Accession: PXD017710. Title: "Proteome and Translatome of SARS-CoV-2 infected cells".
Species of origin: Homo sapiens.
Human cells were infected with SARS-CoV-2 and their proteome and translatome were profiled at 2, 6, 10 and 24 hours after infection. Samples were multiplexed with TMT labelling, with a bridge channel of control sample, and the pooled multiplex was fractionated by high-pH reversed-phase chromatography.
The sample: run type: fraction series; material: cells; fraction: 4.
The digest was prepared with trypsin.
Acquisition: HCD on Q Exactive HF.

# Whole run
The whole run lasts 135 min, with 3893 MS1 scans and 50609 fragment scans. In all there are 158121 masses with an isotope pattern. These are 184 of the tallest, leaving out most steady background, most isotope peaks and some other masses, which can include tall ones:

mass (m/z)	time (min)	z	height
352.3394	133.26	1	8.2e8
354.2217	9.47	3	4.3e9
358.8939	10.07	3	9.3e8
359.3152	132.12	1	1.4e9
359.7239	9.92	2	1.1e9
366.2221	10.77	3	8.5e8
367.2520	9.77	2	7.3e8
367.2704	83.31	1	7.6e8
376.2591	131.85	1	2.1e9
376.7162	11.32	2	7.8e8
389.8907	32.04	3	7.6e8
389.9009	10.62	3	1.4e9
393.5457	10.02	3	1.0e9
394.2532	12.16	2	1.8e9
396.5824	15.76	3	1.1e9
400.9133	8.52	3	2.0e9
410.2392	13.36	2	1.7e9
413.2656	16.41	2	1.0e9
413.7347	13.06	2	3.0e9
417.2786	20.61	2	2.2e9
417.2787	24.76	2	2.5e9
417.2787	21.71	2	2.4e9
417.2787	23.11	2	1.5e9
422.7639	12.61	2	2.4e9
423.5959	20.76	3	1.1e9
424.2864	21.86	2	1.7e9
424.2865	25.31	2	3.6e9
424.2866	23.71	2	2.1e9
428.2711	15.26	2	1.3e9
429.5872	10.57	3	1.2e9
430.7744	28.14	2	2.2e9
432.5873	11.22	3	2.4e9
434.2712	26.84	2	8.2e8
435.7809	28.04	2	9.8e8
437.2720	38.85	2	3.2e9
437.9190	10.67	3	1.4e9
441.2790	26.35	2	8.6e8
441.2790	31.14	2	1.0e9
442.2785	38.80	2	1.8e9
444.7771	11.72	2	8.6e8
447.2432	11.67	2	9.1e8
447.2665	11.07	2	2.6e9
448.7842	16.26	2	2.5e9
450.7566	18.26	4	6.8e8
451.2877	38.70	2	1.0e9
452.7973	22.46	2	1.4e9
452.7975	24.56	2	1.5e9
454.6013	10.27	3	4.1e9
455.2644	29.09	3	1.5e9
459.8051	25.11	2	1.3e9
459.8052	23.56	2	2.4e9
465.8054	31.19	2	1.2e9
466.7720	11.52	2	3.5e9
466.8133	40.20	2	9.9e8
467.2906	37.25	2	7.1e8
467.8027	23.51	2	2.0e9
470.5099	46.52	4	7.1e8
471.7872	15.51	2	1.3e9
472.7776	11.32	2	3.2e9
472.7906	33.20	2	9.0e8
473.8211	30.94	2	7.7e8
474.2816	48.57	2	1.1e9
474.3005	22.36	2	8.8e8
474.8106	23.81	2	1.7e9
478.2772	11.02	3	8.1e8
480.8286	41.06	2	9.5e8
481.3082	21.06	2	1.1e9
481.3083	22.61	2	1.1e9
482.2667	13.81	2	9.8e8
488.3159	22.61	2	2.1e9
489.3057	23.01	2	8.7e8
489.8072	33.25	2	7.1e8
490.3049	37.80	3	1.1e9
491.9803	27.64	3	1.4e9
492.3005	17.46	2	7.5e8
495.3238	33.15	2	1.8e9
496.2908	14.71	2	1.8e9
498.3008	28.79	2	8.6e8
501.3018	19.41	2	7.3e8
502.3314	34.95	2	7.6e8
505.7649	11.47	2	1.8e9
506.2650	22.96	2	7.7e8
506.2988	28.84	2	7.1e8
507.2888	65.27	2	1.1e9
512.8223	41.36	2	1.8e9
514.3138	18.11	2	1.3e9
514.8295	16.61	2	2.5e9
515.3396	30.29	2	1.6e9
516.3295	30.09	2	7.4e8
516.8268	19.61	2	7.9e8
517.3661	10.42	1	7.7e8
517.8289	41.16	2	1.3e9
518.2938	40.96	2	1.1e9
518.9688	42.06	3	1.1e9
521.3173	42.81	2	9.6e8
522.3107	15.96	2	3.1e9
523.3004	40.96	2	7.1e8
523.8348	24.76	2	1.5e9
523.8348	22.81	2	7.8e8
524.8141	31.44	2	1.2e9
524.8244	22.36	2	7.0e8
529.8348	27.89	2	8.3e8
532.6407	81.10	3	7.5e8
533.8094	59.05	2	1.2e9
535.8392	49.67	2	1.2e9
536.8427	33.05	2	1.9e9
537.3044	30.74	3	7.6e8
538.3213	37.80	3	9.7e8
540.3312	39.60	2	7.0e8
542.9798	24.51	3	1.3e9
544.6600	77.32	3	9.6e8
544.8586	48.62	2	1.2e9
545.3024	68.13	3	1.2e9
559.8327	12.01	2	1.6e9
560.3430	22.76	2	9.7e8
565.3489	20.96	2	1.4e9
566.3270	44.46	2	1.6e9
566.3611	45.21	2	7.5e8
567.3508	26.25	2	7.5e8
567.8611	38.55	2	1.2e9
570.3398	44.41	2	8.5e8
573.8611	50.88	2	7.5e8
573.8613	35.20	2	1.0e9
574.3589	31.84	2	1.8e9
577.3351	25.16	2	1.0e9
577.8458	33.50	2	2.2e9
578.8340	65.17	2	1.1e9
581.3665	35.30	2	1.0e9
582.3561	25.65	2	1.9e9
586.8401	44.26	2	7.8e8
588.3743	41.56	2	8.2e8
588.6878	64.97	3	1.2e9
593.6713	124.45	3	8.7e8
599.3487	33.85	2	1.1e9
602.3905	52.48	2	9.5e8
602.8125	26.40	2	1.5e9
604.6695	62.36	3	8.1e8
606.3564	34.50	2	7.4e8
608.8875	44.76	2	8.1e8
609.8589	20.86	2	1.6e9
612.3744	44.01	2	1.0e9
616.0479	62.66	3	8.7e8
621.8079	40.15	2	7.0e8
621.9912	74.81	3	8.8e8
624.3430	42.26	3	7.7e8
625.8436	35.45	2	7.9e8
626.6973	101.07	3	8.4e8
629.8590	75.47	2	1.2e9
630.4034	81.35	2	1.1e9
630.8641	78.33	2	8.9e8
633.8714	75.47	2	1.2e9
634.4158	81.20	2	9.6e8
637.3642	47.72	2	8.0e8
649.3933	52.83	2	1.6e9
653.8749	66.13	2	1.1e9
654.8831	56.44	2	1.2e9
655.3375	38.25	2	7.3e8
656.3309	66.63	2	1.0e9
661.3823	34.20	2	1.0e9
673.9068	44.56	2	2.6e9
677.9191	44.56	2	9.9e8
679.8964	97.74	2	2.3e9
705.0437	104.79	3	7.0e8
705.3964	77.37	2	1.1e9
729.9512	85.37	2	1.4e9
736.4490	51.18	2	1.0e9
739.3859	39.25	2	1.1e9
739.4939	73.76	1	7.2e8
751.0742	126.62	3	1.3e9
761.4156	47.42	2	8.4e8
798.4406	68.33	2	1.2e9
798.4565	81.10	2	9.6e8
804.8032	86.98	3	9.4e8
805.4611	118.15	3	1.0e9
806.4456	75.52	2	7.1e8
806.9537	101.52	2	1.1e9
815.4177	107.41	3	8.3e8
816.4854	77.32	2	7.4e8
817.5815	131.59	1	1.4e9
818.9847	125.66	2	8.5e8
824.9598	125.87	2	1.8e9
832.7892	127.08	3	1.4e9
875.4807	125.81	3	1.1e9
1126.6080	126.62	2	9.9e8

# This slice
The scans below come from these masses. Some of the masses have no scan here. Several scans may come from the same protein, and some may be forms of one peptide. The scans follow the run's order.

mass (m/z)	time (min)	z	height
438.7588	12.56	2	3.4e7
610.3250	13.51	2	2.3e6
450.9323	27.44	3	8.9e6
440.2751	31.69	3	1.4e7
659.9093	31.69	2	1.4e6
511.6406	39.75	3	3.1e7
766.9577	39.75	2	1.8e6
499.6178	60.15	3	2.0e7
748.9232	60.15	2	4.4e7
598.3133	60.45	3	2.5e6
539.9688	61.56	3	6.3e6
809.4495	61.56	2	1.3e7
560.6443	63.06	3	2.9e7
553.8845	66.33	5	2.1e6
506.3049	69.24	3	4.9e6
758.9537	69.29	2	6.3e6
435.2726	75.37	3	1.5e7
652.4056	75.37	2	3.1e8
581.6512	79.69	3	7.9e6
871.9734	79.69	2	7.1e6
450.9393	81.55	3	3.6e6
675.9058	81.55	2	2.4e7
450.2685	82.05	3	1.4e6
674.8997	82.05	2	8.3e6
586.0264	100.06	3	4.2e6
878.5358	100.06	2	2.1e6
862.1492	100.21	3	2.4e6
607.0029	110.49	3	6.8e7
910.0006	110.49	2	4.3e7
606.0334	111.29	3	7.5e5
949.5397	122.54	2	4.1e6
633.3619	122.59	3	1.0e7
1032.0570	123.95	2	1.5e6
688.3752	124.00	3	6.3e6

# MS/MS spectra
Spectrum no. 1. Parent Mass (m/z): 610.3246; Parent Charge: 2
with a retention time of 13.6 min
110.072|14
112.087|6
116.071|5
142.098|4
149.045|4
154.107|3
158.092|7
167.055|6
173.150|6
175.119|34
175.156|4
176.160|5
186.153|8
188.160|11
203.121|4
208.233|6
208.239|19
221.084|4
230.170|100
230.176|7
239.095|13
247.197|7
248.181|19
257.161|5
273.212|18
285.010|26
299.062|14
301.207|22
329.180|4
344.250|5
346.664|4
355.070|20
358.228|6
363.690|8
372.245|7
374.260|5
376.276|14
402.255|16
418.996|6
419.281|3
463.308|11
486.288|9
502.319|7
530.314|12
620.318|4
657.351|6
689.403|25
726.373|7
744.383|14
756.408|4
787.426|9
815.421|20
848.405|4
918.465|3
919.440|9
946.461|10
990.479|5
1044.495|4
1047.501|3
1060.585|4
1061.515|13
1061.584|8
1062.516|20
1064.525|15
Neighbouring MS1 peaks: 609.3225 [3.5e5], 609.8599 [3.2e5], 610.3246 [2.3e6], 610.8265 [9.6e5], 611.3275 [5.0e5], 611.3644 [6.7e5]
Peptide matches:
1. (tmt)-AANNGSAMVR - 0.99
Peak labels:
| m/z | ion |
|---|---|
| 112.087 | imm(R-17) |
| 158.092 | y1-17 |
| 175.119 | y1 |
| 230.170 | cleaved tag |
| 257.161 | y2-17 |
| 273.212 | a1 |
| 301.207 | b1 |
| 344.250 | a2 |
| 372.245 | b2 |
| 486.288 | b3 |
| 620.318 | y6 |
| 657.351 | b5 |
| 726.373 | b6-18 |
| 744.383 | b6 |
| 787.426 | a7 |
| 815.421 | b7 |
| 848.405 | y8 |
| 918.465 | a8 |
| 919.440 | y9 |
| 946.461 | b8 |

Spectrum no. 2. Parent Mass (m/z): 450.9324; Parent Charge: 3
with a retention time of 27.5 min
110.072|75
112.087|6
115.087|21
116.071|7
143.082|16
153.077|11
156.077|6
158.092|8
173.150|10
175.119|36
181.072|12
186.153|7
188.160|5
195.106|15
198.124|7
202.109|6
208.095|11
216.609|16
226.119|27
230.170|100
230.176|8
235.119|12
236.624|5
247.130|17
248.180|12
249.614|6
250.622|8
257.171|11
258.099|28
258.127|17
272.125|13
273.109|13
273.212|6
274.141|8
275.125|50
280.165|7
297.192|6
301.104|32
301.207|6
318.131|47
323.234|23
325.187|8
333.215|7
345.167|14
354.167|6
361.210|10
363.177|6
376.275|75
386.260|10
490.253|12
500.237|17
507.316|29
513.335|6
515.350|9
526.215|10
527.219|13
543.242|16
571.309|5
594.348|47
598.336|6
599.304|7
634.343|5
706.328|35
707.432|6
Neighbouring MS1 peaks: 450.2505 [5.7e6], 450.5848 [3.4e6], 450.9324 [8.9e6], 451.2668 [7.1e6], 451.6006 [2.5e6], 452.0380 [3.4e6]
Peptide matches:
1. (tmt)-METDIK(tmt)R - 0.50
2. (tmt)-MEDTLK(tmt)R - 0.30
3. (tmt)-MEESLK(tmt)R - 0.10
Peak labels (best match):
| m/z | ion |
|---|---|
| 112.087 | imm(R-17) |
| 158.092 | y1-17 |
| 175.119 | y1 |
| 230.170 | cleaved tag |
| 323.234 | y3^2 |
| 333.215 | a1 |
| 361.210 | b1 |
| 490.253 | b2 |
| 515.350 | y2-17 |
| 706.328 | b4 |

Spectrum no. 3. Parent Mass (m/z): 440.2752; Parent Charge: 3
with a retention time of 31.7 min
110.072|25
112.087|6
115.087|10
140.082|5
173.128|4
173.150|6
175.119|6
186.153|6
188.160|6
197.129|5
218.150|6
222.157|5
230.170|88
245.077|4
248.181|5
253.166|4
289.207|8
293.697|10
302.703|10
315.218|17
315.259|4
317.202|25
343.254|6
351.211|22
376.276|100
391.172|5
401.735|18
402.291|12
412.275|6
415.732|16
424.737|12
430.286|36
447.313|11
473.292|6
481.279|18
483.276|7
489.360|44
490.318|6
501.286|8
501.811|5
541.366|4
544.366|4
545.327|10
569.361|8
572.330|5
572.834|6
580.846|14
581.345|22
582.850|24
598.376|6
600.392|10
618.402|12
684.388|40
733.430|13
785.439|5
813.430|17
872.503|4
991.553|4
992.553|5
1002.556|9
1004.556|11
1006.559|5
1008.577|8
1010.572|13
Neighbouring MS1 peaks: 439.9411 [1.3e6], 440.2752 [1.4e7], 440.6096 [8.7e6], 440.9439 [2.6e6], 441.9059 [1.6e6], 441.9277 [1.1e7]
Peptide matches:
1. (tmt)-SIRDEIK(tmt) - 0.99
Peak labels:
| m/z | ion |
|---|---|
| 112.087 | imm(R-17) |
| 230.170 | cleaved tag |
| 245.077 | int DE |
| 289.207 | a1 |
| 293.697 | b3^2 |
| 317.202 | b1 |
| 351.211 | b4^2 |
| 376.276 | y1 |
| 402.291 | a2 |
| 412.275 | b2-18 |
| 415.732 | b5^2 |
| 430.286 | b2 |
| 489.360 | y2 |
| 501.811 | y6^2 |
| 569.361 | b3-17 |
| 600.392 | y3-18 |
| 618.402 | y3 |
| 684.388 | b4-17 |
| 733.430 | y4 |
| 813.430 | b5-17 |
| 872.503 | y5-17 |

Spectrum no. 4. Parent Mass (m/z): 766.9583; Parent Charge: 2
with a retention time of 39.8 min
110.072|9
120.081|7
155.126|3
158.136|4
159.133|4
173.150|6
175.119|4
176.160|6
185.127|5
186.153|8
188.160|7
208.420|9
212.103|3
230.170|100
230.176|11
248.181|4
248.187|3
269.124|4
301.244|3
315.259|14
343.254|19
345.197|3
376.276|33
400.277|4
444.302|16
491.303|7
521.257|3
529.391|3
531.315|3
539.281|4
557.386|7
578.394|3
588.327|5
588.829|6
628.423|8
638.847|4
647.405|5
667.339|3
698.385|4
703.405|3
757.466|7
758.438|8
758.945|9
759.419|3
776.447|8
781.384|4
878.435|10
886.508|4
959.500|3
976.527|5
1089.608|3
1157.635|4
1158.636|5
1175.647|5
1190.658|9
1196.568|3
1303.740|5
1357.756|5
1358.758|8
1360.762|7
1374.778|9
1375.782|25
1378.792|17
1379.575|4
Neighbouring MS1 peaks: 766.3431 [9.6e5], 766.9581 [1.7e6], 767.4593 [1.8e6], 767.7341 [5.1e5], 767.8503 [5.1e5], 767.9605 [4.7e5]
Peptide matches:
1. (tmt)-LTIAEERDK(tmt) - 0.99
Peak labels:
| m/z | ion |
|---|---|
| 230.170 | cleaved tag |
| 315.259 | a1 |
| 343.254 | b1 |
| 376.276 | y1 |
| 444.302 | b2 |
| 491.303 | y2 |
| 529.391 | a3 |
| 557.386 | b3 |
| 628.423 | b4 |
| 647.405 | y3 |
| 757.466 | b5 |
| 758.438 | prec-17^2 |
| 758.945 | prec-17^2 isotope |
| 759.419 | y4-17 |
| 776.447 | y4 |
| 886.508 | b6 |
| 959.500 | y6-17 |
| 976.527 | y6 |
| 1089.608 | y7 |
| 1157.635 | b8 |
| 1158.636 | b8 isotope |
| 1190.658 | y8 |

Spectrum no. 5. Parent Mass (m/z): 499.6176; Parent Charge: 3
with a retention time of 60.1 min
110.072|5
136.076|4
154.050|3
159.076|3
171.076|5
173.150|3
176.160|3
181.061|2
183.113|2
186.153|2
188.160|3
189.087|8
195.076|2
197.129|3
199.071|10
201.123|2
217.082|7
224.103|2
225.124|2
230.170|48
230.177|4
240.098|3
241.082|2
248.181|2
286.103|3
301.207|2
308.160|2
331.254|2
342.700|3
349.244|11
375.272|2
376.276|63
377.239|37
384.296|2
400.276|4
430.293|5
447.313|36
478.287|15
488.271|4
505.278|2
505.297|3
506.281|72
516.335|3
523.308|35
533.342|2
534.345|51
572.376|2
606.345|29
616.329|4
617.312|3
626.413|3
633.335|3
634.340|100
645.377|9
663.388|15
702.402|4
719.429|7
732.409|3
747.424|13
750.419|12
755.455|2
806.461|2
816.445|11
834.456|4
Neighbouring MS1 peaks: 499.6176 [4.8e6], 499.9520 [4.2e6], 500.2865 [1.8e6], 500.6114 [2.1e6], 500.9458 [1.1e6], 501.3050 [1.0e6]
Peptide matches:
1. (tmt)-FEQLSESAK(tmt) - 0.99
Peak labels:
| m/z | ion |
|---|---|
| 159.076 | int SA |
| 183.113 | int LS-18 |
| 189.087 | int SE-28 |
| 199.071 | int SE-18 |
| 201.123 | int LS |
| 217.082 | int SE |
| 230.170 | cleaved tag |
| 349.244 | a1 |
| 376.276 | y1 |
| 377.239 | b1 |
| 447.313 | y2 |
| 478.287 | a2 |
| 488.271 | b2-18 |
| 506.281 | b2 |
| 516.335 | y3-18 |
| 534.345 | y3 |
| 606.345 | a3 |
| 616.329 | b3-18 |
| 617.312 | b3-17 |
| 634.340 | b3 |
| 645.377 | y4-18 |
| 663.388 | y4 |
| 719.429 | a4 |
| 732.409 | y5-18 |
| 747.424 | b4 |
| 750.419 | y5 |
| 806.461 | a5 |
| 816.445 | b5-18 |
| 834.456 | b5 |

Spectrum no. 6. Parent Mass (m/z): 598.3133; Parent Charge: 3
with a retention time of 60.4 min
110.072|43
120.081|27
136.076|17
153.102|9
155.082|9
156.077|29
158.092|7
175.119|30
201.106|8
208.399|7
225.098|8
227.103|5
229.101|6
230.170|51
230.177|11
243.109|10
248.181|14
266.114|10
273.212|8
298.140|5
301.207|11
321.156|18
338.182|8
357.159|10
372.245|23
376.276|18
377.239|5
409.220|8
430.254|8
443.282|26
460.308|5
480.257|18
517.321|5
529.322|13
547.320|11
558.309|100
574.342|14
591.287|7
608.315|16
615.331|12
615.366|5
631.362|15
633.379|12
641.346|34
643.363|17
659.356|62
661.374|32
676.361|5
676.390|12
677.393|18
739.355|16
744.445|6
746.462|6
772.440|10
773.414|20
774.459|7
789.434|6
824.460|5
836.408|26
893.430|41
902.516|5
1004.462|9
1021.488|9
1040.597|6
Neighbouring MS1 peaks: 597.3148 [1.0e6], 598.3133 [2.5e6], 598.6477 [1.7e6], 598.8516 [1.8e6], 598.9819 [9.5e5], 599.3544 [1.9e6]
Peptide matches:
1. (tmt)-AAADTLQGPMQAAYR - 0.99
Peak labels:
| m/z | ion |
|---|---|
| 136.076 | imm(Y) |
| 155.082 | int GP |
| 158.092 | y1-17 |
| 175.119 | y1 |
| 201.106 | int PM-28 |
| 229.101 | int PM |
| 230.170 | cleaved tag |
| 273.212 | a1 |
| 301.207 | b1 |
| 321.156 | y2-17 |
| 338.182 | y2 |
| 357.159 | int PMQ |
| 372.245 | b2 |
| 409.220 | y3 |
| 443.282 | b3 |
| 480.257 | y4 |
| 558.309 | b4 |
| 591.287 | y5-17 |
| 608.315 | y5 |
| 631.362 | a5 |
| 641.346 | b5-18 |
| 659.356 | b5 |
| 739.355 | y6 |
| 744.445 | a6 |
| 772.440 | b6 |
| 836.408 | y7 |
| 893.430 | y8 |
| 1004.462 | y9-17 |
| 1021.488 | y9 |

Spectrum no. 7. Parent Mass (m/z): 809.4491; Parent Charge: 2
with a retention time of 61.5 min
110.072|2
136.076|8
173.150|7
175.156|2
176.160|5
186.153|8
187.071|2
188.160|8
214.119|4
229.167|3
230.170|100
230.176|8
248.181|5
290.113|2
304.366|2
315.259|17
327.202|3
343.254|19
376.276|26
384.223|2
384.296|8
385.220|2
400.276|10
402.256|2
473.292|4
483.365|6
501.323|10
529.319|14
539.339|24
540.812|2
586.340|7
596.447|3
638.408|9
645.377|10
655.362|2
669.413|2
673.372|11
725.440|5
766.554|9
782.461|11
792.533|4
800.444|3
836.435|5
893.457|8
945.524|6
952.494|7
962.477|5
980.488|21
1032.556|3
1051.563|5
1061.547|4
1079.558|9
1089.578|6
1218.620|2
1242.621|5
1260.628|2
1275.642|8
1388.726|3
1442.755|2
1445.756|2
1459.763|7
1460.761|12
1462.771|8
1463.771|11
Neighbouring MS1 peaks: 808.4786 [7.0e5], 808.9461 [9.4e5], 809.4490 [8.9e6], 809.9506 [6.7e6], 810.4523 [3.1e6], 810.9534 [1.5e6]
Peptide matches:
1. (tmt)-LGEGSYGSVYK(tmt) - 0.99
Peak labels:
| m/z | ion |
|---|---|
| 136.076 | imm(Y) |
| 187.071 | int GE |
| 230.170 | cleaved tag |
| 315.259 | a1 |
| 343.254 | b1 |
| 376.276 | y1 |
| 400.276 | b2 |
| 501.323 | a3 |
| 529.319 | b3 |
| 539.339 | y2 |
| 586.340 | b4 |
| 638.408 | y3 |
| 645.377 | a5 |
| 655.362 | b5-18 |
| 673.372 | b5 |
| 725.440 | y4 |
| 782.461 | y5 |
| 800.444 | prec-18^2 |
| 836.435 | b6 |
| 893.457 | b7 |
| 945.524 | y6 |
| 952.494 | a8 |
| 962.477 | b8-18 |
| 980.488 | b8 |
| 1032.556 | y7 |
| 1051.563 | a9 |
| 1061.547 | b9-18 |
| 1079.558 | b9 |
| 1089.578 | y8 |
| 1218.620 | y9 |
| 1242.621 | b10 |
| 1275.642 | y10 |

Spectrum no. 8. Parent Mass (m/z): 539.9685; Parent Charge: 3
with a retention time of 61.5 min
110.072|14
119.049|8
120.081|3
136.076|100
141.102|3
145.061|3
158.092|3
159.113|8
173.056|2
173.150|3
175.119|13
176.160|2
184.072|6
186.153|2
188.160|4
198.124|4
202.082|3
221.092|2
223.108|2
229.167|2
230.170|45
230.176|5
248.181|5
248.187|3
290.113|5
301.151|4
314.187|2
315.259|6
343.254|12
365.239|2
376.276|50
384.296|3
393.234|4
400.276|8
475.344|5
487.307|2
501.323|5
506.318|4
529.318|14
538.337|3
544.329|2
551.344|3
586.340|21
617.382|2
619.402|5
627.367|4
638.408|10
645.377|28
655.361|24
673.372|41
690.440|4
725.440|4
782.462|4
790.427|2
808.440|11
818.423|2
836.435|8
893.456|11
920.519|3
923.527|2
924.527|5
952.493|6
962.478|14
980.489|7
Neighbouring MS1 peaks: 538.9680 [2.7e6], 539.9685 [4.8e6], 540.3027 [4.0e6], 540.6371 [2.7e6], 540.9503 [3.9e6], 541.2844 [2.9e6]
Same neutral mass as scan 7, in a different charge state and at about the same time. Shared peaks include scan 7's b5, b6, b7, b8, y1, y3, y4 and y5.
Peptide matches:
1. (tmt)-LGEGSYGSVYK(tmt) - 0.98
Peak labels:
| m/z | ion |
|---|---|
| 136.076 | imm(Y) |
| 145.061 | int GS |
| 221.092 | int YG |
| 230.170 | cleaved tag |
| 315.259 | a1 |
| 343.254 | b1 |
| 376.276 | y1 |
| 400.276 | b2 |
| 501.323 | a3 |
| 529.318 | b3 |
| 586.340 | b4 |
| 638.408 | y3 |
| 645.377 | a5 |
| 655.361 | b5-18 |
| 673.372 | b5 |
| 725.440 | y4 |
| 782.462 | y5 |
| 808.440 | a6 |
| 818.423 | b6-18 |
| 836.435 | b6 |
| 893.456 | b7 |
| 952.493 | a8 |
| 962.478 | b8-18 |
| 980.489 | b8 |

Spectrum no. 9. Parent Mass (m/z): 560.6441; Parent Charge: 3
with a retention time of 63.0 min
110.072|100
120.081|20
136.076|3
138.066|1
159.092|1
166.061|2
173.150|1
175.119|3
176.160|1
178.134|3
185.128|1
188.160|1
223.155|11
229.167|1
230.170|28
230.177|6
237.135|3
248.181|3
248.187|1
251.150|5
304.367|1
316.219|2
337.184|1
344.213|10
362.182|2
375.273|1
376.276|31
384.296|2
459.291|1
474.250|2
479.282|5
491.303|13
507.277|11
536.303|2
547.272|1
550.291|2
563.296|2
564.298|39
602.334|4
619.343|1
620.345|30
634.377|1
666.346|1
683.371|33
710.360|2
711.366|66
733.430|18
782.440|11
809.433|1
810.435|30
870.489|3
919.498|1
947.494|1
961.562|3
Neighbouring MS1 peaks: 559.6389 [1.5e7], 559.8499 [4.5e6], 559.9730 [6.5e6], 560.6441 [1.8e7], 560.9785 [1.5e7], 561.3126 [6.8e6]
Peptide matches:
1. (tmt)-NYGFVHIEDK(tmt) - 0.99
Peak labels:
| m/z | ion |
|---|---|
| 110.072 | imm(H) |
| 120.081 | imm(F) |
| 136.076 | imm(Y) |
| 223.155 | int HI-28 |
| 230.170 | cleaved tag |
| 237.135 | int VH |
| 251.150 | int HI |
| 316.219 | a1 |
| 344.213 | b1 |
| 376.276 | y1 |
| 474.250 | b6^2 |
| 479.282 | a2 |
| 491.303 | y2 |
| 507.277 | b2 |
| 536.303 | a3 |
| 547.272 | b3-17 |
| 564.298 | b3 |
| 602.334 | y3-18 |
| 620.345 | y3 |
| 683.371 | a4 |
| 711.366 | b4 |
| 733.430 | y4 |
| 782.440 | a5 |
| 810.435 | b5 |
| 870.489 | y5 |
| 919.498 | a6 |
| 947.494 | b6 |

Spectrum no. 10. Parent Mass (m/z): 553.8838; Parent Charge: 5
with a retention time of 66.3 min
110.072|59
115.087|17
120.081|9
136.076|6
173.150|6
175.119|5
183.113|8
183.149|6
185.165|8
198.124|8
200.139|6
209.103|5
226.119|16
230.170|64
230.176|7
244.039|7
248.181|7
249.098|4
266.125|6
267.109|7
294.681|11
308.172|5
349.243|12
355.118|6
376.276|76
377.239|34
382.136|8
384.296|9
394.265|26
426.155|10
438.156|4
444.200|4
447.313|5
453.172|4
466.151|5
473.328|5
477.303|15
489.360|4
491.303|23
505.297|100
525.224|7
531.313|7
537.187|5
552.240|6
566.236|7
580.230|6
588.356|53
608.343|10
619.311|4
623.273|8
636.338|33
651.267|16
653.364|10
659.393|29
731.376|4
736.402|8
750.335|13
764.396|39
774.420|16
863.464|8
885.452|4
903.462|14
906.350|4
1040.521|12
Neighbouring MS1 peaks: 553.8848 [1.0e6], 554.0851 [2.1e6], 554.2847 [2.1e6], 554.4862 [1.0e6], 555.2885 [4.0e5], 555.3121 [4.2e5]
Peptide matches:
1. (tmt)-FQMQVLPQC(cam)GHAVHEDAPDK(tmt) - 0.99
Peak labels:
| m/z | ion |
|---|---|
| 110.072 | imm(H) |
| 120.081 | imm(F) |
| 198.124 | int PQ-28 |
| 209.103 | int HA |
| 226.119 | int PQ |
| 230.170 | cleaved tag |
| 249.098 | int HE-18 |
| 266.125 | int GHA |
| 267.109 | int HE |
| 294.681 | y3^2 |
| 308.172 | int HAV |
| 349.243 | a1 |
| 355.118 | int C(cam)GH |
| 376.276 | y1 |
| 377.239 | b1 |
| 382.136 | int HED |
| 426.155 | int C(cam)GHA |
| 453.172 | int HEDA |
| 477.303 | a2 |
| 491.303 | y2 |
| 505.297 | b2 |
| 580.230 | int PQC(cam)GH |
| 588.356 | y3 |
| 608.343 | a3 |
| 619.311 | b3-17 |
| 636.338 | b3 |
| 651.267 | int PQC(cam)GHA |
| 659.393 | y4 |
| 736.402 | a4 |
| 764.396 | b4 |
| 774.420 | y5 |
| 863.464 | b5 |
| 885.452 | y6-18 |
| 903.462 | y6 |
| 1040.521 | y7 |

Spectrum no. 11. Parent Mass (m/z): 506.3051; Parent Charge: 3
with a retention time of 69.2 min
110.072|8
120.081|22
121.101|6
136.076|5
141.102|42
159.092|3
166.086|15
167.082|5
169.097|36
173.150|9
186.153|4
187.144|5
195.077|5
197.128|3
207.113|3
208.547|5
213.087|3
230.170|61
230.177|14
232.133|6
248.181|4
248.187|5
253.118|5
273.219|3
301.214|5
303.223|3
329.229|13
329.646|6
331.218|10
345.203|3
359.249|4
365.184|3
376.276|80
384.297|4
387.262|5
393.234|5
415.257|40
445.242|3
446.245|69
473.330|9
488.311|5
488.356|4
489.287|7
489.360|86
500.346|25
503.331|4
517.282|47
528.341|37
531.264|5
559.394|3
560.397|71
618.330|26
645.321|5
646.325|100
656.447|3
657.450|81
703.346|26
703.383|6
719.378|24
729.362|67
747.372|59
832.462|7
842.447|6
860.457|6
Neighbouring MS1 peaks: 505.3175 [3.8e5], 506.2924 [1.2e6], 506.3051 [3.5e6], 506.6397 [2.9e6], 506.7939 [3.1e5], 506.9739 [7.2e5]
Peptide matches:
1. (tmt)-TDAETLPALK(tmt) - 0.99
Peak labels:
| m/z | ion |
|---|---|
| 141.102 | int PA-28 |
| 169.097 | int PA |
| 230.170 | cleaved tag |
| 303.223 | a1 |
| 329.229 | y4^2 |
| 331.218 | b1 |
| 359.249 | y1-17 |
| 376.276 | y1 |
| 446.245 | b2 |
| 489.287 | a3 |
| 489.360 | y2 |
| 517.282 | b3 |
| 560.397 | y3 |
| 618.330 | a4 |
| 646.325 | b4 |
| 657.450 | y4 |
| 719.378 | a5 |
| 729.362 | b5-18 |
| 747.372 | b5 |
| 832.462 | a6 |
| 842.447 | b6-18 |
| 860.457 | b6 |

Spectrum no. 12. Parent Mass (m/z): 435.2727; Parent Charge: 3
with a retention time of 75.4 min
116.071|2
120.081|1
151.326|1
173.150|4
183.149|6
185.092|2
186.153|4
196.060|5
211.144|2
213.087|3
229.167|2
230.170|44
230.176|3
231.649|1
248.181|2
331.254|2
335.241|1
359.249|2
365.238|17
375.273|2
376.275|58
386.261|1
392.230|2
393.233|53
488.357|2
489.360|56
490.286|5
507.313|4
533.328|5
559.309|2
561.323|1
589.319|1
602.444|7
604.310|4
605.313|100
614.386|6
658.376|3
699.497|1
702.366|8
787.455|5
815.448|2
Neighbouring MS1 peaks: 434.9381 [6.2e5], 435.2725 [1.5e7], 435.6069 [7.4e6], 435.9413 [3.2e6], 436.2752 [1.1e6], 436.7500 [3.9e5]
Peptide matches:
1. (tmt)-YPDPLIK(tmt) - 0.99
Peak labels:
| m/z | ion |
|---|---|
| 183.149 | int PL-28 |
| 185.092 | int PD-28 |
| 211.144 | int PL |
| 213.087 | int PD |
| 230.170 | cleaved tag |
| 359.249 | y1-17 |
| 365.238 | a1 |
| 376.275 | y1 |
| 393.233 | b1 |
| 489.360 | y2 |
| 490.286 | b2 |
| 602.444 | y3 |
| 605.313 | b3 |
| 699.497 | y4 |
| 702.366 | b4 |
| 787.455 | a5 |
| 815.448 | b5 |

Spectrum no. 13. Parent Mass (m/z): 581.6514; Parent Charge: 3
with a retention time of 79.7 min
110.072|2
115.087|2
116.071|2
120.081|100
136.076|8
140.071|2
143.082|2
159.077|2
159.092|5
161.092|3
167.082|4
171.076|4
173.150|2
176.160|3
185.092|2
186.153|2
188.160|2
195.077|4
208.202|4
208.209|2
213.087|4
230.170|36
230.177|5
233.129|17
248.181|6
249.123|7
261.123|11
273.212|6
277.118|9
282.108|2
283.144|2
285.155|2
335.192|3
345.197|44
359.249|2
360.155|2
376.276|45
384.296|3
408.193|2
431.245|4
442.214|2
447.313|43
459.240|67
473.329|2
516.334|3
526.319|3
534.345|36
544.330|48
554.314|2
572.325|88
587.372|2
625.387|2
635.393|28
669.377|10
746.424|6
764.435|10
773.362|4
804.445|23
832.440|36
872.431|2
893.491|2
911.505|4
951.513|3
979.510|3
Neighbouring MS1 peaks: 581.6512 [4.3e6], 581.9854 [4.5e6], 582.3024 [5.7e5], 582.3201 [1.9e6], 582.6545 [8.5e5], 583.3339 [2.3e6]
Peptide matches:
1. (tmt)-N(deam)NIPYFETSAK(tmt) - 0.98
Peak labels:
| m/z | ion |
|---|---|
| 120.081 | imm(F) |
| 136.076 | imm(Y) |
| 159.077 | int SA |
| 230.170 | cleaved tag |
| 233.129 | int PY-28 |
| 249.123 | int FE-28 |
| 261.123 | int PY |
| 277.118 | int FE |
| 345.197 | b1 |
| 359.249 | y1-17 |
| 376.276 | y1 |
| 408.193 | int PYF |
| 431.245 | a2 |
| 442.214 | b2-17 |
| 447.313 | y2 |
| 459.240 | b2 |
| 516.334 | y3-18 |
| 534.345 | y3 |
| 544.330 | a3 |
| 554.314 | b3-18 |
| 572.325 | b3 |
| 635.393 | y4 |
| 669.377 | b4 |
| 746.424 | y5-18 |
| 764.435 | y5 |
| 804.445 | a5 |
| 832.440 | b5 |
| 893.491 | y6-18 |
| 911.505 | y6 |
| 951.513 | a6 |
| 979.510 | b6 |

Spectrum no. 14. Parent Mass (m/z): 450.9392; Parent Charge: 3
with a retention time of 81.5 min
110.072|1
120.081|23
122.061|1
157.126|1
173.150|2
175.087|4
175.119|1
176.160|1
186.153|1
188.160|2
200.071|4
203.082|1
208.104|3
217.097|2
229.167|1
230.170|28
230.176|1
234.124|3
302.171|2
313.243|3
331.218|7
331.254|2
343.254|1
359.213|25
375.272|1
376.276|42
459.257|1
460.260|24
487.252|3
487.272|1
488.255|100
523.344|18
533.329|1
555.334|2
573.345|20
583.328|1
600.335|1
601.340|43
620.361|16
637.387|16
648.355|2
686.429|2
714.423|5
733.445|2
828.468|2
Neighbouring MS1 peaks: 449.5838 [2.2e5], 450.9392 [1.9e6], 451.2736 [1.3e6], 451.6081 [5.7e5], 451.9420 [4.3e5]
Peptide matches:
1. (tmt)-EELINFK(tmt) - 0.99
Peak labels:
| m/z | ion |
|---|---|
| 120.081 | imm(F) |
| 230.170 | cleaved tag |
| 331.218 | a1 |
| 359.213 | b1 |
| 376.276 | y1 |
| 460.260 | a2 |
| 488.255 | b2 |
| 523.344 | y2 |
| 573.345 | a3 |
| 583.328 | b3-18 |
| 601.340 | b3 |
| 620.361 | y3-17 |
| 637.387 | y3 |
| 686.429 | a4 |
| 714.423 | b4 |
| 733.445 | y4-17 |
| 828.468 | b5 |

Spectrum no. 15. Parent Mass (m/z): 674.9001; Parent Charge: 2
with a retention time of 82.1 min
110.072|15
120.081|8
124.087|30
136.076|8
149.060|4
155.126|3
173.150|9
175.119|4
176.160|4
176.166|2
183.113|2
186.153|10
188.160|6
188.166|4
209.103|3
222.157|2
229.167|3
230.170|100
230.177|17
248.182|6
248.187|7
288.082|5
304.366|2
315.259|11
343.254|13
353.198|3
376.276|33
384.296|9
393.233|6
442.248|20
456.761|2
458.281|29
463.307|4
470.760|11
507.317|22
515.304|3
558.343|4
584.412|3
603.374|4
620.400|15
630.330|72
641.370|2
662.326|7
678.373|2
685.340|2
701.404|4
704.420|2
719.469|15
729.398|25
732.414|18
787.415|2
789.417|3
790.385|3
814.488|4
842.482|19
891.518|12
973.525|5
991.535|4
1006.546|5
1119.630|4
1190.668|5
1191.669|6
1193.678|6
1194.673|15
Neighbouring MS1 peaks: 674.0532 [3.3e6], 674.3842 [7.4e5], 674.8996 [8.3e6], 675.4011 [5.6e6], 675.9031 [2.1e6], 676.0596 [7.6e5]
Peptide matches:
1. (tmt)-LDGDVLMK(tmt) - 0.99
Peak labels:
| m/z | ion |
|---|---|
| 230.170 | cleaved tag |
| 288.082 | int DGD |
| 315.259 | a1 |
| 343.254 | b1 |
| 376.276 | y1 |
| 458.281 | b2 |
| 507.317 | y2 |
| 515.304 | b3 |
| 603.374 | y3-17 |
| 620.400 | y3 |
| 630.330 | b4 |
| 701.404 | a5 |
| 719.469 | y4 |
| 729.398 | b5 |
| 814.488 | a6 |
| 842.482 | b6 |
| 891.518 | y6 |
| 973.525 | b7 |
| 1006.546 | y7 |

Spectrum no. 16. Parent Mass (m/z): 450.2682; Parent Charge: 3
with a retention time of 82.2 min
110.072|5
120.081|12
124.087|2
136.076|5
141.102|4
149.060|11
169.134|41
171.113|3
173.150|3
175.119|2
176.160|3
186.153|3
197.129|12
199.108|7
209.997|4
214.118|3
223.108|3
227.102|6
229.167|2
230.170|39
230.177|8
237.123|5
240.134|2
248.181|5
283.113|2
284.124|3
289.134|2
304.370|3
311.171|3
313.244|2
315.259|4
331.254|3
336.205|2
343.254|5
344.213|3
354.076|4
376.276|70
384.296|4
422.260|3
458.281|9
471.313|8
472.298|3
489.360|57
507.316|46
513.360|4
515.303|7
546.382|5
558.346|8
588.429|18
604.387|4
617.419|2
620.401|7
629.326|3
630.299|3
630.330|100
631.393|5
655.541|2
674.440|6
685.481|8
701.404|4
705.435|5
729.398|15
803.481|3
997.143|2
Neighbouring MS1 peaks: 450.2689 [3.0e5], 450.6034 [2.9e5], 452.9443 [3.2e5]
Same neutral mass as scan 15, at another charge and at about the same time. Shared peaks include scan 15's b1, b2, b3, b4, b5, y1, y2 and y3.
Peptide matches:
1. (tmt)-LDGDVLMK(tmt) - 0.99
Peak labels:
| m/z | ion |
|---|---|
| 230.170 | cleaved tag |
| 315.259 | a1 |
| 343.254 | b1 |
| 376.276 | y1 |
| 458.281 | b2 |
| 507.316 | y2 |
| 515.303 | b3 |
| 620.401 | y3 |
| 630.330 | b4 |
| 701.404 | a5 |
| 729.398 | b5 |

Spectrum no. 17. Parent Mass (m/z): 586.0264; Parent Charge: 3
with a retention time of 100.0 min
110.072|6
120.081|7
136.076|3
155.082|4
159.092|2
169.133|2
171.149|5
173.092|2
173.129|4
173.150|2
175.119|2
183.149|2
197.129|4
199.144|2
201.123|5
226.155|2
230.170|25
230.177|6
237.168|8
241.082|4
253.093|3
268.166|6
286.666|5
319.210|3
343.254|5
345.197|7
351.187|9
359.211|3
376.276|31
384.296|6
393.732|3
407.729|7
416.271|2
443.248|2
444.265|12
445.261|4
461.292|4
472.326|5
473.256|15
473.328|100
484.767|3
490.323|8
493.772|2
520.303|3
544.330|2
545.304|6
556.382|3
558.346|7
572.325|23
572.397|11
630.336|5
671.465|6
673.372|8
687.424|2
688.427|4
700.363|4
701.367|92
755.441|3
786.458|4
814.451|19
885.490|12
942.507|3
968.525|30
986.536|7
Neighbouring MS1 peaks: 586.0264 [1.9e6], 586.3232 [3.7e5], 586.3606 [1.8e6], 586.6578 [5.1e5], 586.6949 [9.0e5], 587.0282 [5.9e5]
Peptide matches:
1. (tmt)-DVQEIATVVVPK(tmt) - 0.99
Peak labels:
| m/z | ion |
|---|---|
| 155.082 | int AT-18 |
| 169.133 | int VP-28 |
| 171.149 | int VV-28 |
| 173.092 | int AT |
| 173.129 | int TV-28 |
| 197.129 | int VP |
| 199.144 | int VV |
| 201.123 | int TV |
| 230.170 | cleaved tag |
| 237.168 | y2^2 |
| 345.197 | b1 |
| 376.276 | y1 |
| 416.271 | a2 |
| 444.265 | b2 |
| 473.328 | y2 |
| 544.330 | a3 |
| 572.325 | b3 |
| 572.397 | y3 |
| 671.465 | y4 |
| 673.372 | a4 |
| 701.367 | b4 |
| 786.458 | a5 |
| 814.451 | b5 |
| 885.490 | b6 |
| 968.525 | b7-18 |
| 986.536 | b7 |

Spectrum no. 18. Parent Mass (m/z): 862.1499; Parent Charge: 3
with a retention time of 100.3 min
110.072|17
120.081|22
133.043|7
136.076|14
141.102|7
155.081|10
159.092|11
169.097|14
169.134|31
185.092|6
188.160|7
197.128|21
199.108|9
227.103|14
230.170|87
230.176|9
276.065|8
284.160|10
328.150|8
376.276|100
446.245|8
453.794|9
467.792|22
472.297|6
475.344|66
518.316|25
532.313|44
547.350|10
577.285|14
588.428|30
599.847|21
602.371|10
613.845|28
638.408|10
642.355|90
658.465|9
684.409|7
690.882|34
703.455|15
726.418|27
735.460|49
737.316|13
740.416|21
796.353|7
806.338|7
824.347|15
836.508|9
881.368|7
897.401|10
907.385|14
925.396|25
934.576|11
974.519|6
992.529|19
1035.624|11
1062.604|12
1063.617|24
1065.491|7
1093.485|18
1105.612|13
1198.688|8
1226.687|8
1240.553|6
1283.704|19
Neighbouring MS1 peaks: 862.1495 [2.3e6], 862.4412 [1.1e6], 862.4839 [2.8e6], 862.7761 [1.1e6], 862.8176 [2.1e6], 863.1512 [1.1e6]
Peptide matches:
1. (tmt)-AK(tmt)FEEYGPVIEC(cam)DIVK(tmt) - 0.99
Peak labels:
| m/z | ion |
|---|---|
| 120.081 | imm(F) |
| 133.043 | imm(C(cam)) |
| 136.076 | imm(Y) |
| 155.081 | int GP |
| 169.134 | int PV-28 |
| 197.128 | int PV |
| 230.170 | cleaved tag |
| 276.065 | int C(cam)D |
| 376.276 | y1 |
| 467.792 | b4^2 |
| 475.344 | y2 |
| 532.313 | b5^2 |
| 588.428 | y3 |
| 613.845 | b6^2 |
| 642.355 | b7^2 |
| 658.465 | b2 |
| 690.882 | b8^2 |
| 703.455 | y4 |
| 740.416 | b9^2 |
| 934.576 | b4 |
| 974.519 | y6-18 |
| 992.529 | y6 |
| 1035.624 | a5 |
| 1063.617 | b5 |
| 1105.612 | y7 |
| 1198.688 | a6 |
| 1226.687 | b6 |
| 1283.704 | b7 |

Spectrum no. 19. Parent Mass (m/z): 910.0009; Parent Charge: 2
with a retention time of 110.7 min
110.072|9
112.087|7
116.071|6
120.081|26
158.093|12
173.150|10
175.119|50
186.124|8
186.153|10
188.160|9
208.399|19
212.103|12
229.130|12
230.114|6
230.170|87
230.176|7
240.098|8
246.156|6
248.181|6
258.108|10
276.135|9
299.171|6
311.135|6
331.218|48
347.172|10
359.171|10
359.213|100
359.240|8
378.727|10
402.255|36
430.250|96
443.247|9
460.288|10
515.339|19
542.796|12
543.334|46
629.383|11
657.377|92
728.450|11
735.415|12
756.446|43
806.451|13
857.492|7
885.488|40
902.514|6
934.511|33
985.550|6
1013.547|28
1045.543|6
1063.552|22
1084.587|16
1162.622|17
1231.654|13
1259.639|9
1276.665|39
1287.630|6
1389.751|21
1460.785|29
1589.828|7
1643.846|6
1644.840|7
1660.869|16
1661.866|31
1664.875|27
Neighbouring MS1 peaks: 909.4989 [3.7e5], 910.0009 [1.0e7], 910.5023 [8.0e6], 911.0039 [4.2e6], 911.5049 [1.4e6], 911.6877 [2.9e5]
Peptide matches:
1. (tmt)-EAINVEQAFQTIAR - 0.99
Peak labels:
| m/z | ion |
|---|---|
| 112.087 | imm(R-17) |
| 120.081 | imm(F) |
| 158.093 | y1-17 |
| 175.119 | y1 |
| 212.103 | int QT-18 |
| 229.130 | y2-17 |
| 230.114 | int QT |
| 230.170 | cleaved tag |
| 240.098 | int EQ-18 |
| 246.156 | y2 |
| 258.108 | int EQ |
| 276.135 | int FQ |
| 299.171 | int AIN |
| 331.218 | a1 |
| 347.172 | int QAF |
| 359.213 | b1 |
| 359.240 | y3 |
| 402.255 | a2 |
| 430.250 | b2 |
| 460.288 | y4 |
| 515.339 | a3 |
| 543.334 | b3 |
| 629.383 | a4 |
| 657.377 | b4 |
| 728.450 | a5 |
| 735.415 | y6 |
| 756.446 | b5 |
| 806.451 | y7 |
| 857.492 | a6 |
| 885.488 | b6 |
| 934.511 | y8 |
| 985.550 | a7 |
| 1013.547 | b7 |
| 1045.543 | y9-18 |
| 1063.552 | y9 |
| 1084.587 | b8 |
| 1162.622 | y10 |
| 1231.654 | b9 |
| 1259.639 | y11-17 |
| 1276.665 | y11 |
| 1389.751 | y12 |

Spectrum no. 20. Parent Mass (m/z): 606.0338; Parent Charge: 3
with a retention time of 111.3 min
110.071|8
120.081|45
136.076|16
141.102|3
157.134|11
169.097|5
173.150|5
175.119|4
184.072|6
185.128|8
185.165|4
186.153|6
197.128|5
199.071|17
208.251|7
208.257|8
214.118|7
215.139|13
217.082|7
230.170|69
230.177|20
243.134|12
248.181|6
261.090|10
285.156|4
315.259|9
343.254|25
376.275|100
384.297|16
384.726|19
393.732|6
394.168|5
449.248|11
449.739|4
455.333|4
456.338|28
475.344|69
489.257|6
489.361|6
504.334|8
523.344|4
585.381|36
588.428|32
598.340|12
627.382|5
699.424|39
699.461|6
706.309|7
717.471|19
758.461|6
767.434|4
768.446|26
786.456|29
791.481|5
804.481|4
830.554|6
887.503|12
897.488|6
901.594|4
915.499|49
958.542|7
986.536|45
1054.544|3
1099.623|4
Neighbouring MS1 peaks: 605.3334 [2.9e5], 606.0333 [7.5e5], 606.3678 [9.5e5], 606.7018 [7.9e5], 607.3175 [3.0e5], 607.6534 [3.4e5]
Peptide matches:
1. (tmt)-ILENSEALELVK(tmt) - 0.99
Peak labels:
| m/z | ion |
|---|---|
| 157.134 | int AL-28 |
| 185.128 | int AL |
| 199.071 | int SE-18 |
| 215.139 | int LE-28 |
| 217.082 | int SE |
| 230.170 | cleaved tag |
| 243.134 | int LE |
| 315.259 | a1 |
| 343.254 | b1 |
| 376.275 | y1 |
| 456.338 | b2 |
| 475.344 | y2 |
| 585.381 | b3 |
| 588.428 | y3 |
| 699.424 | b4 |
| 699.461 | y4-18 |
| 717.471 | y4 |
| 758.461 | a5 |
| 768.446 | b5-18 |
| 786.456 | b5 |
| 830.554 | y5 |
| 887.503 | a6 |
| 897.488 | b6-18 |
| 901.594 | y6 |
| 915.499 | b6 |
| 958.542 | a7 |
| 986.536 | b7 |
| 1099.623 | b8 |

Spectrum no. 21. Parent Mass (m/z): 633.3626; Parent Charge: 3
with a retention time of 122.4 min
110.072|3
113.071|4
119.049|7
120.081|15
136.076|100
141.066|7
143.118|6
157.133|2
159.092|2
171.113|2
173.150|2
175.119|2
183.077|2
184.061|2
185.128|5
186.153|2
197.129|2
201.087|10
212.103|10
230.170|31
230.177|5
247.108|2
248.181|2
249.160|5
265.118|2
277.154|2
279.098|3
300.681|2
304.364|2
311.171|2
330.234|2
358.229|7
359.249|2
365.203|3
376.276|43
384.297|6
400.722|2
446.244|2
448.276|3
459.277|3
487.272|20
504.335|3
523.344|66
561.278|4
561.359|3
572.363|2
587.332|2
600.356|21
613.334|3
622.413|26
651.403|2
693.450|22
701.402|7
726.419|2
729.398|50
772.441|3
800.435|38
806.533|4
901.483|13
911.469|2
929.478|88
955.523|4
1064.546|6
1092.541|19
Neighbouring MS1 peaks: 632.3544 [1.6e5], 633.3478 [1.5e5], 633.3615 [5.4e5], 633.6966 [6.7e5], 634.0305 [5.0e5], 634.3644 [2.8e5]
Peptide matches:
1. (tmt)-QELEAEYLAVFK(tmt) - 0.99
Peak labels:
| m/z | ion |
|---|---|
| 120.081 | imm(F) |
| 136.076 | imm(Y) |
| 143.118 | int AV-28 |
| 157.133 | int LA-28 |
| 171.113 | int AV |
| 183.077 | int EA-18 |
| 185.128 | int LA |
| 201.087 | int EA |
| 230.170 | cleaved tag |
| 249.160 | int YL-28 |
| 277.154 | int YL |
| 330.234 | a1 |
| 358.229 | b1 |
| 359.249 | y1-17 |
| 376.276 | y1 |
| 459.277 | a2 |
| 487.272 | b2 |
| 523.344 | y2 |
| 572.363 | a3 |
| 600.356 | b3 |
| 622.413 | y3 |
| 693.450 | y4 |
| 701.402 | a4 |
| 729.398 | b4 |
| 772.441 | a5 |
| 800.435 | b5 |
| 806.533 | y5 |
| 901.483 | a6 |
| 911.469 | b6-18 |
| 929.478 | b6 |
| 1064.546 | a7 |
| 1092.541 | b7 |

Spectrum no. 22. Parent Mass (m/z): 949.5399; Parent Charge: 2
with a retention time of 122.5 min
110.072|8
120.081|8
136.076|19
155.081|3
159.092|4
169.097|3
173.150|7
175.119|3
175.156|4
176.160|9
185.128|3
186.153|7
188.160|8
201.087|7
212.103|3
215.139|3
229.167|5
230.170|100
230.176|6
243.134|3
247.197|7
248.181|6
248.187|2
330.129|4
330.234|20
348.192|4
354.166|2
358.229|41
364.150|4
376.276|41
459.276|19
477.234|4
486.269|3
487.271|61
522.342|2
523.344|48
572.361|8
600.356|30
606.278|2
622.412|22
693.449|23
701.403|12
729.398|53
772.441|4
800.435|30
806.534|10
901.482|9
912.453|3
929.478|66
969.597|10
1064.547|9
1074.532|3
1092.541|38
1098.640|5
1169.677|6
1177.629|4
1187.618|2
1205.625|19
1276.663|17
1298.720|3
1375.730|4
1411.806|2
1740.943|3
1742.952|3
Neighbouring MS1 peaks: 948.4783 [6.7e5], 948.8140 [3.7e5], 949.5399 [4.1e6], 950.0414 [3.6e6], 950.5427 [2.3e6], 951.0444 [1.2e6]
Same neutral mass as scan 21, in a different charge state and at about the same time. Recurring here: scan 21's b5, b6, b7, y1, y2, y3, y4 and y5.
Peptide matches:
1. (tmt)-QELEAEYLAVFK(tmt) - 0.99
Peak labels:
| m/z | ion |
|---|---|
| 120.081 | imm(F) |
| 136.076 | imm(Y) |
| 185.128 | int LA |
| 201.087 | int EA |
| 215.139 | int EL-28 |
| 230.170 | cleaved tag |
| 243.134 | int EL |
| 330.129 | int EAE |
| 330.234 | a1 |
| 348.192 | int YLA |
| 358.229 | b1 |
| 364.150 | int AEY |
| 376.276 | y1 |
| 459.276 | a2 |
| 477.234 | int AEYL |
| 487.271 | b2 |
| 523.344 | y2 |
| 572.361 | a3 |
| 600.356 | b3 |
| 622.412 | y3 |
| 693.449 | y4 |
| 701.403 | a4 |
| 729.398 | b4 |
| 772.441 | a5 |
| 800.435 | b5 |
| 806.534 | y5 |
| 901.482 | a6 |
| 912.453 | b6-17 |
| 929.478 | b6 |
| 969.597 | y6 |
| 1064.547 | a7 |
| 1074.532 | b7-18 |
| 1092.541 | b7 |
| 1098.640 | y7 |
| 1169.677 | y8 |
| 1177.629 | a8 |
| 1187.618 | b8-18 |
| 1205.625 | b8 |
| 1276.663 | b9 |
| 1298.720 | y9 |
| 1375.730 | b10 |
| 1411.806 | y10 |

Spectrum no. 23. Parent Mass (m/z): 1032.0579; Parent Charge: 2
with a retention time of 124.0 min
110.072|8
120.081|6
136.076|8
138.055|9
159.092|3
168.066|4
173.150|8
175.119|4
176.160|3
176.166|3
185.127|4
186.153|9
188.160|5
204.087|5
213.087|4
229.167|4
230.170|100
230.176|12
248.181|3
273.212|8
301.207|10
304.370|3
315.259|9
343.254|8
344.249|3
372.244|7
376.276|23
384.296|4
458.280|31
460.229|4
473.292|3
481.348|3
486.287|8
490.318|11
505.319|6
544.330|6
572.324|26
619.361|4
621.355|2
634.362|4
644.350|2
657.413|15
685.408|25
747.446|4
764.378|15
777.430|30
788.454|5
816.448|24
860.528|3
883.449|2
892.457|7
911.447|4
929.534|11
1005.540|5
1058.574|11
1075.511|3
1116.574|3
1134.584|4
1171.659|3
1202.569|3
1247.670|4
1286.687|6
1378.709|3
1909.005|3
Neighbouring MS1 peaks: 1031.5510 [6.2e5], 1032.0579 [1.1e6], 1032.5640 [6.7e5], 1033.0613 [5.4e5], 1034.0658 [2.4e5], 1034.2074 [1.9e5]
Peptide matches:
1. (tmt)-LDNLMLELDGTENK(tmt) - 0.99
Peak labels:
| m/z | ion |
|---|---|
| 230.170 | cleaved tag |
| 315.259 | a1 |
| 343.254 | b1 |
| 376.276 | y1 |
| 458.280 | b2 |
| 473.292 | y2-17 |
| 490.318 | y2 |
| 544.330 | a3 |
| 572.324 | b3 |
| 619.361 | y3 |
| 657.413 | a4 |
| 685.408 | b4 |
| 777.430 | y5 |
| 788.454 | a5 |
| 816.448 | b5 |
| 892.457 | y6 |
| 929.534 | b6 |
| 1005.540 | y7 |
| 1058.574 | b7 |
| 1116.574 | y8-18 |
| 1134.584 | y8 |
| 1171.659 | b8 |
| 1247.670 | y9 |
| 1286.687 | b9 |
| 1378.709 | y10 |

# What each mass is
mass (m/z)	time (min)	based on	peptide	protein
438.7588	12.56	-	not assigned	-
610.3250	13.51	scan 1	(tmt)-AANNGSAMVR	EDC4
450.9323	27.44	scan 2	(tmt)-METDIK(tmt)R (only a guess)	LLPH, if the peptide is right
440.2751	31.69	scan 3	(tmt)-SIRDEIK(tmt)	EDC4
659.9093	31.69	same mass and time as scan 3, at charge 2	(tmt)-SIRDEIK(tmt)	EDC4
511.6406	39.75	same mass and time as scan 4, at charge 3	(tmt)-LTIAEERDK(tmt)	RPS4X (or a close relative)
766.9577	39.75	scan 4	(tmt)-LTIAEERDK(tmt)	RPS4X (or a close relative)
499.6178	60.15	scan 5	(tmt)-FEQLSESAK(tmt)	SNX5
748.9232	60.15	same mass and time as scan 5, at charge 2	(tmt)-FEQLSESAK(tmt)	SNX5
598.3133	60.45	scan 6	(tmt)-AAADTLQGPMQAAYR	EDC4
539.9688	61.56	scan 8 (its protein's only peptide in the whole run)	(tmt)-LGEGSYGSVYK(tmt)	STK4 (rests on one peptide)
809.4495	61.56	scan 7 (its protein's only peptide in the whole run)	(tmt)-LGEGSYGSVYK(tmt)	STK4 (rests on one peptide)
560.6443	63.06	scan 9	(tmt)-NYGFVHIEDK(tmt)	RBM4B (or a close relative)
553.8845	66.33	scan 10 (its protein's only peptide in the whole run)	(tmt)-FQMQVLPQC(cam)GHAVHEDAPDK(tmt)	PPME1 (rests on one peptide)
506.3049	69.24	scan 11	(tmt)-TDAETLPALK(tmt)	PAPSS1
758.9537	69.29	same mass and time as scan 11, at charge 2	(tmt)-TDAETLPALK(tmt)	PAPSS1
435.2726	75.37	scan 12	(tmt)-YPDPLIK(tmt)	RPS4X (or a close relative)
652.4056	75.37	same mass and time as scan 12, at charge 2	(tmt)-YPDPLIK(tmt)	RPS4X (or a close relative)
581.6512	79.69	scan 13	(tmt)-N(deam)NIPYFETSAK(tmt)	RAB7A
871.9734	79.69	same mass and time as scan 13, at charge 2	(tmt)-N(deam)NIPYFETSAK(tmt)	RAB7A
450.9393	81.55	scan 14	(tmt)-EELINFK(tmt)	SNX5
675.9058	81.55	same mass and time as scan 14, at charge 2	(tmt)-EELINFK(tmt)	SNX5
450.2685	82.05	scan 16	(tmt)-LDGDVLMK(tmt)	LLPH
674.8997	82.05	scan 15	(tmt)-LDGDVLMK(tmt)	LLPH
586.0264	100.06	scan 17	(tmt)-DVQEIATVVVPK(tmt)	LLPH
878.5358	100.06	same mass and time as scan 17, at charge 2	(tmt)-DVQEIATVVVPK(tmt)	LLPH
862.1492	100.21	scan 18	(tmt)-AK(tmt)FEEYGPVIEC(cam)DIVK(tmt)	RBM4B (or a close relative)
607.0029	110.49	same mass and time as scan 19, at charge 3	(tmt)-EAINVEQAFQTIAR	RAB7A
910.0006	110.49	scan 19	(tmt)-EAINVEQAFQTIAR	RAB7A
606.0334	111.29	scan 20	(tmt)-ILENSEALELVK(tmt)	ENO2
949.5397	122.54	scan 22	(tmt)-QELEAEYLAVFK(tmt)	SNX5
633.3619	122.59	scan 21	(tmt)-QELEAEYLAVFK(tmt)	SNX5
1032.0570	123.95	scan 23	(tmt)-LDNLMLELDGTENK(tmt)	ENO2
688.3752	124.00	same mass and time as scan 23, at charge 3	(tmt)-LDNLMLELDGTENK(tmt)	ENO2

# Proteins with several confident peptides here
- Scans 1, 3 and 6: 3 peptides of Enhancer of mRNA-decapping protein 4 (EDC4, Q6P2E9). These scans cover residues 151-160, 1042-1048 and 1101-1115 of its 1401 residues.
- Scans 4 and 12: 2 peptides of Small ribosomal subunit protein eS4, X isoform (RPS4X, P62701). These scans cover residues 149-155 and 246-254 of its 263 residues. Each could also come from a close relative.
- Scans 5, 14, 21 and 22: 3 peptides of Sorting nexin-5 (SNX5, Q9Y5X3). These scans cover residues 126-137 and 350-365 of its 404 residues.
- Scans 9 and 18: 2 peptides of RNA-binding protein 4B (RBM4B, Q9BQ04). These scans cover residues 36-45 and 96-111 of its 359 residues. Each could also come from a close relative.
- Scans 13 and 19: 2 peptides of Ras-related protein Rab-7a (RAB7A, P51149). These scans cover residues 147-171 of its 207 residues.
- Scans 15, 16 and 17: 2 peptides of Protein LLP homolog (LLPH, Q9BRT6). These scans cover residues 35-54 of its 129 residues. Scan 2 may belong here too.
- Scans 20 and 23: 2 peptides of Gamma-enolase (ENO2, P09104). These scans cover residues 90-103 and 217-228 of its 434 residues.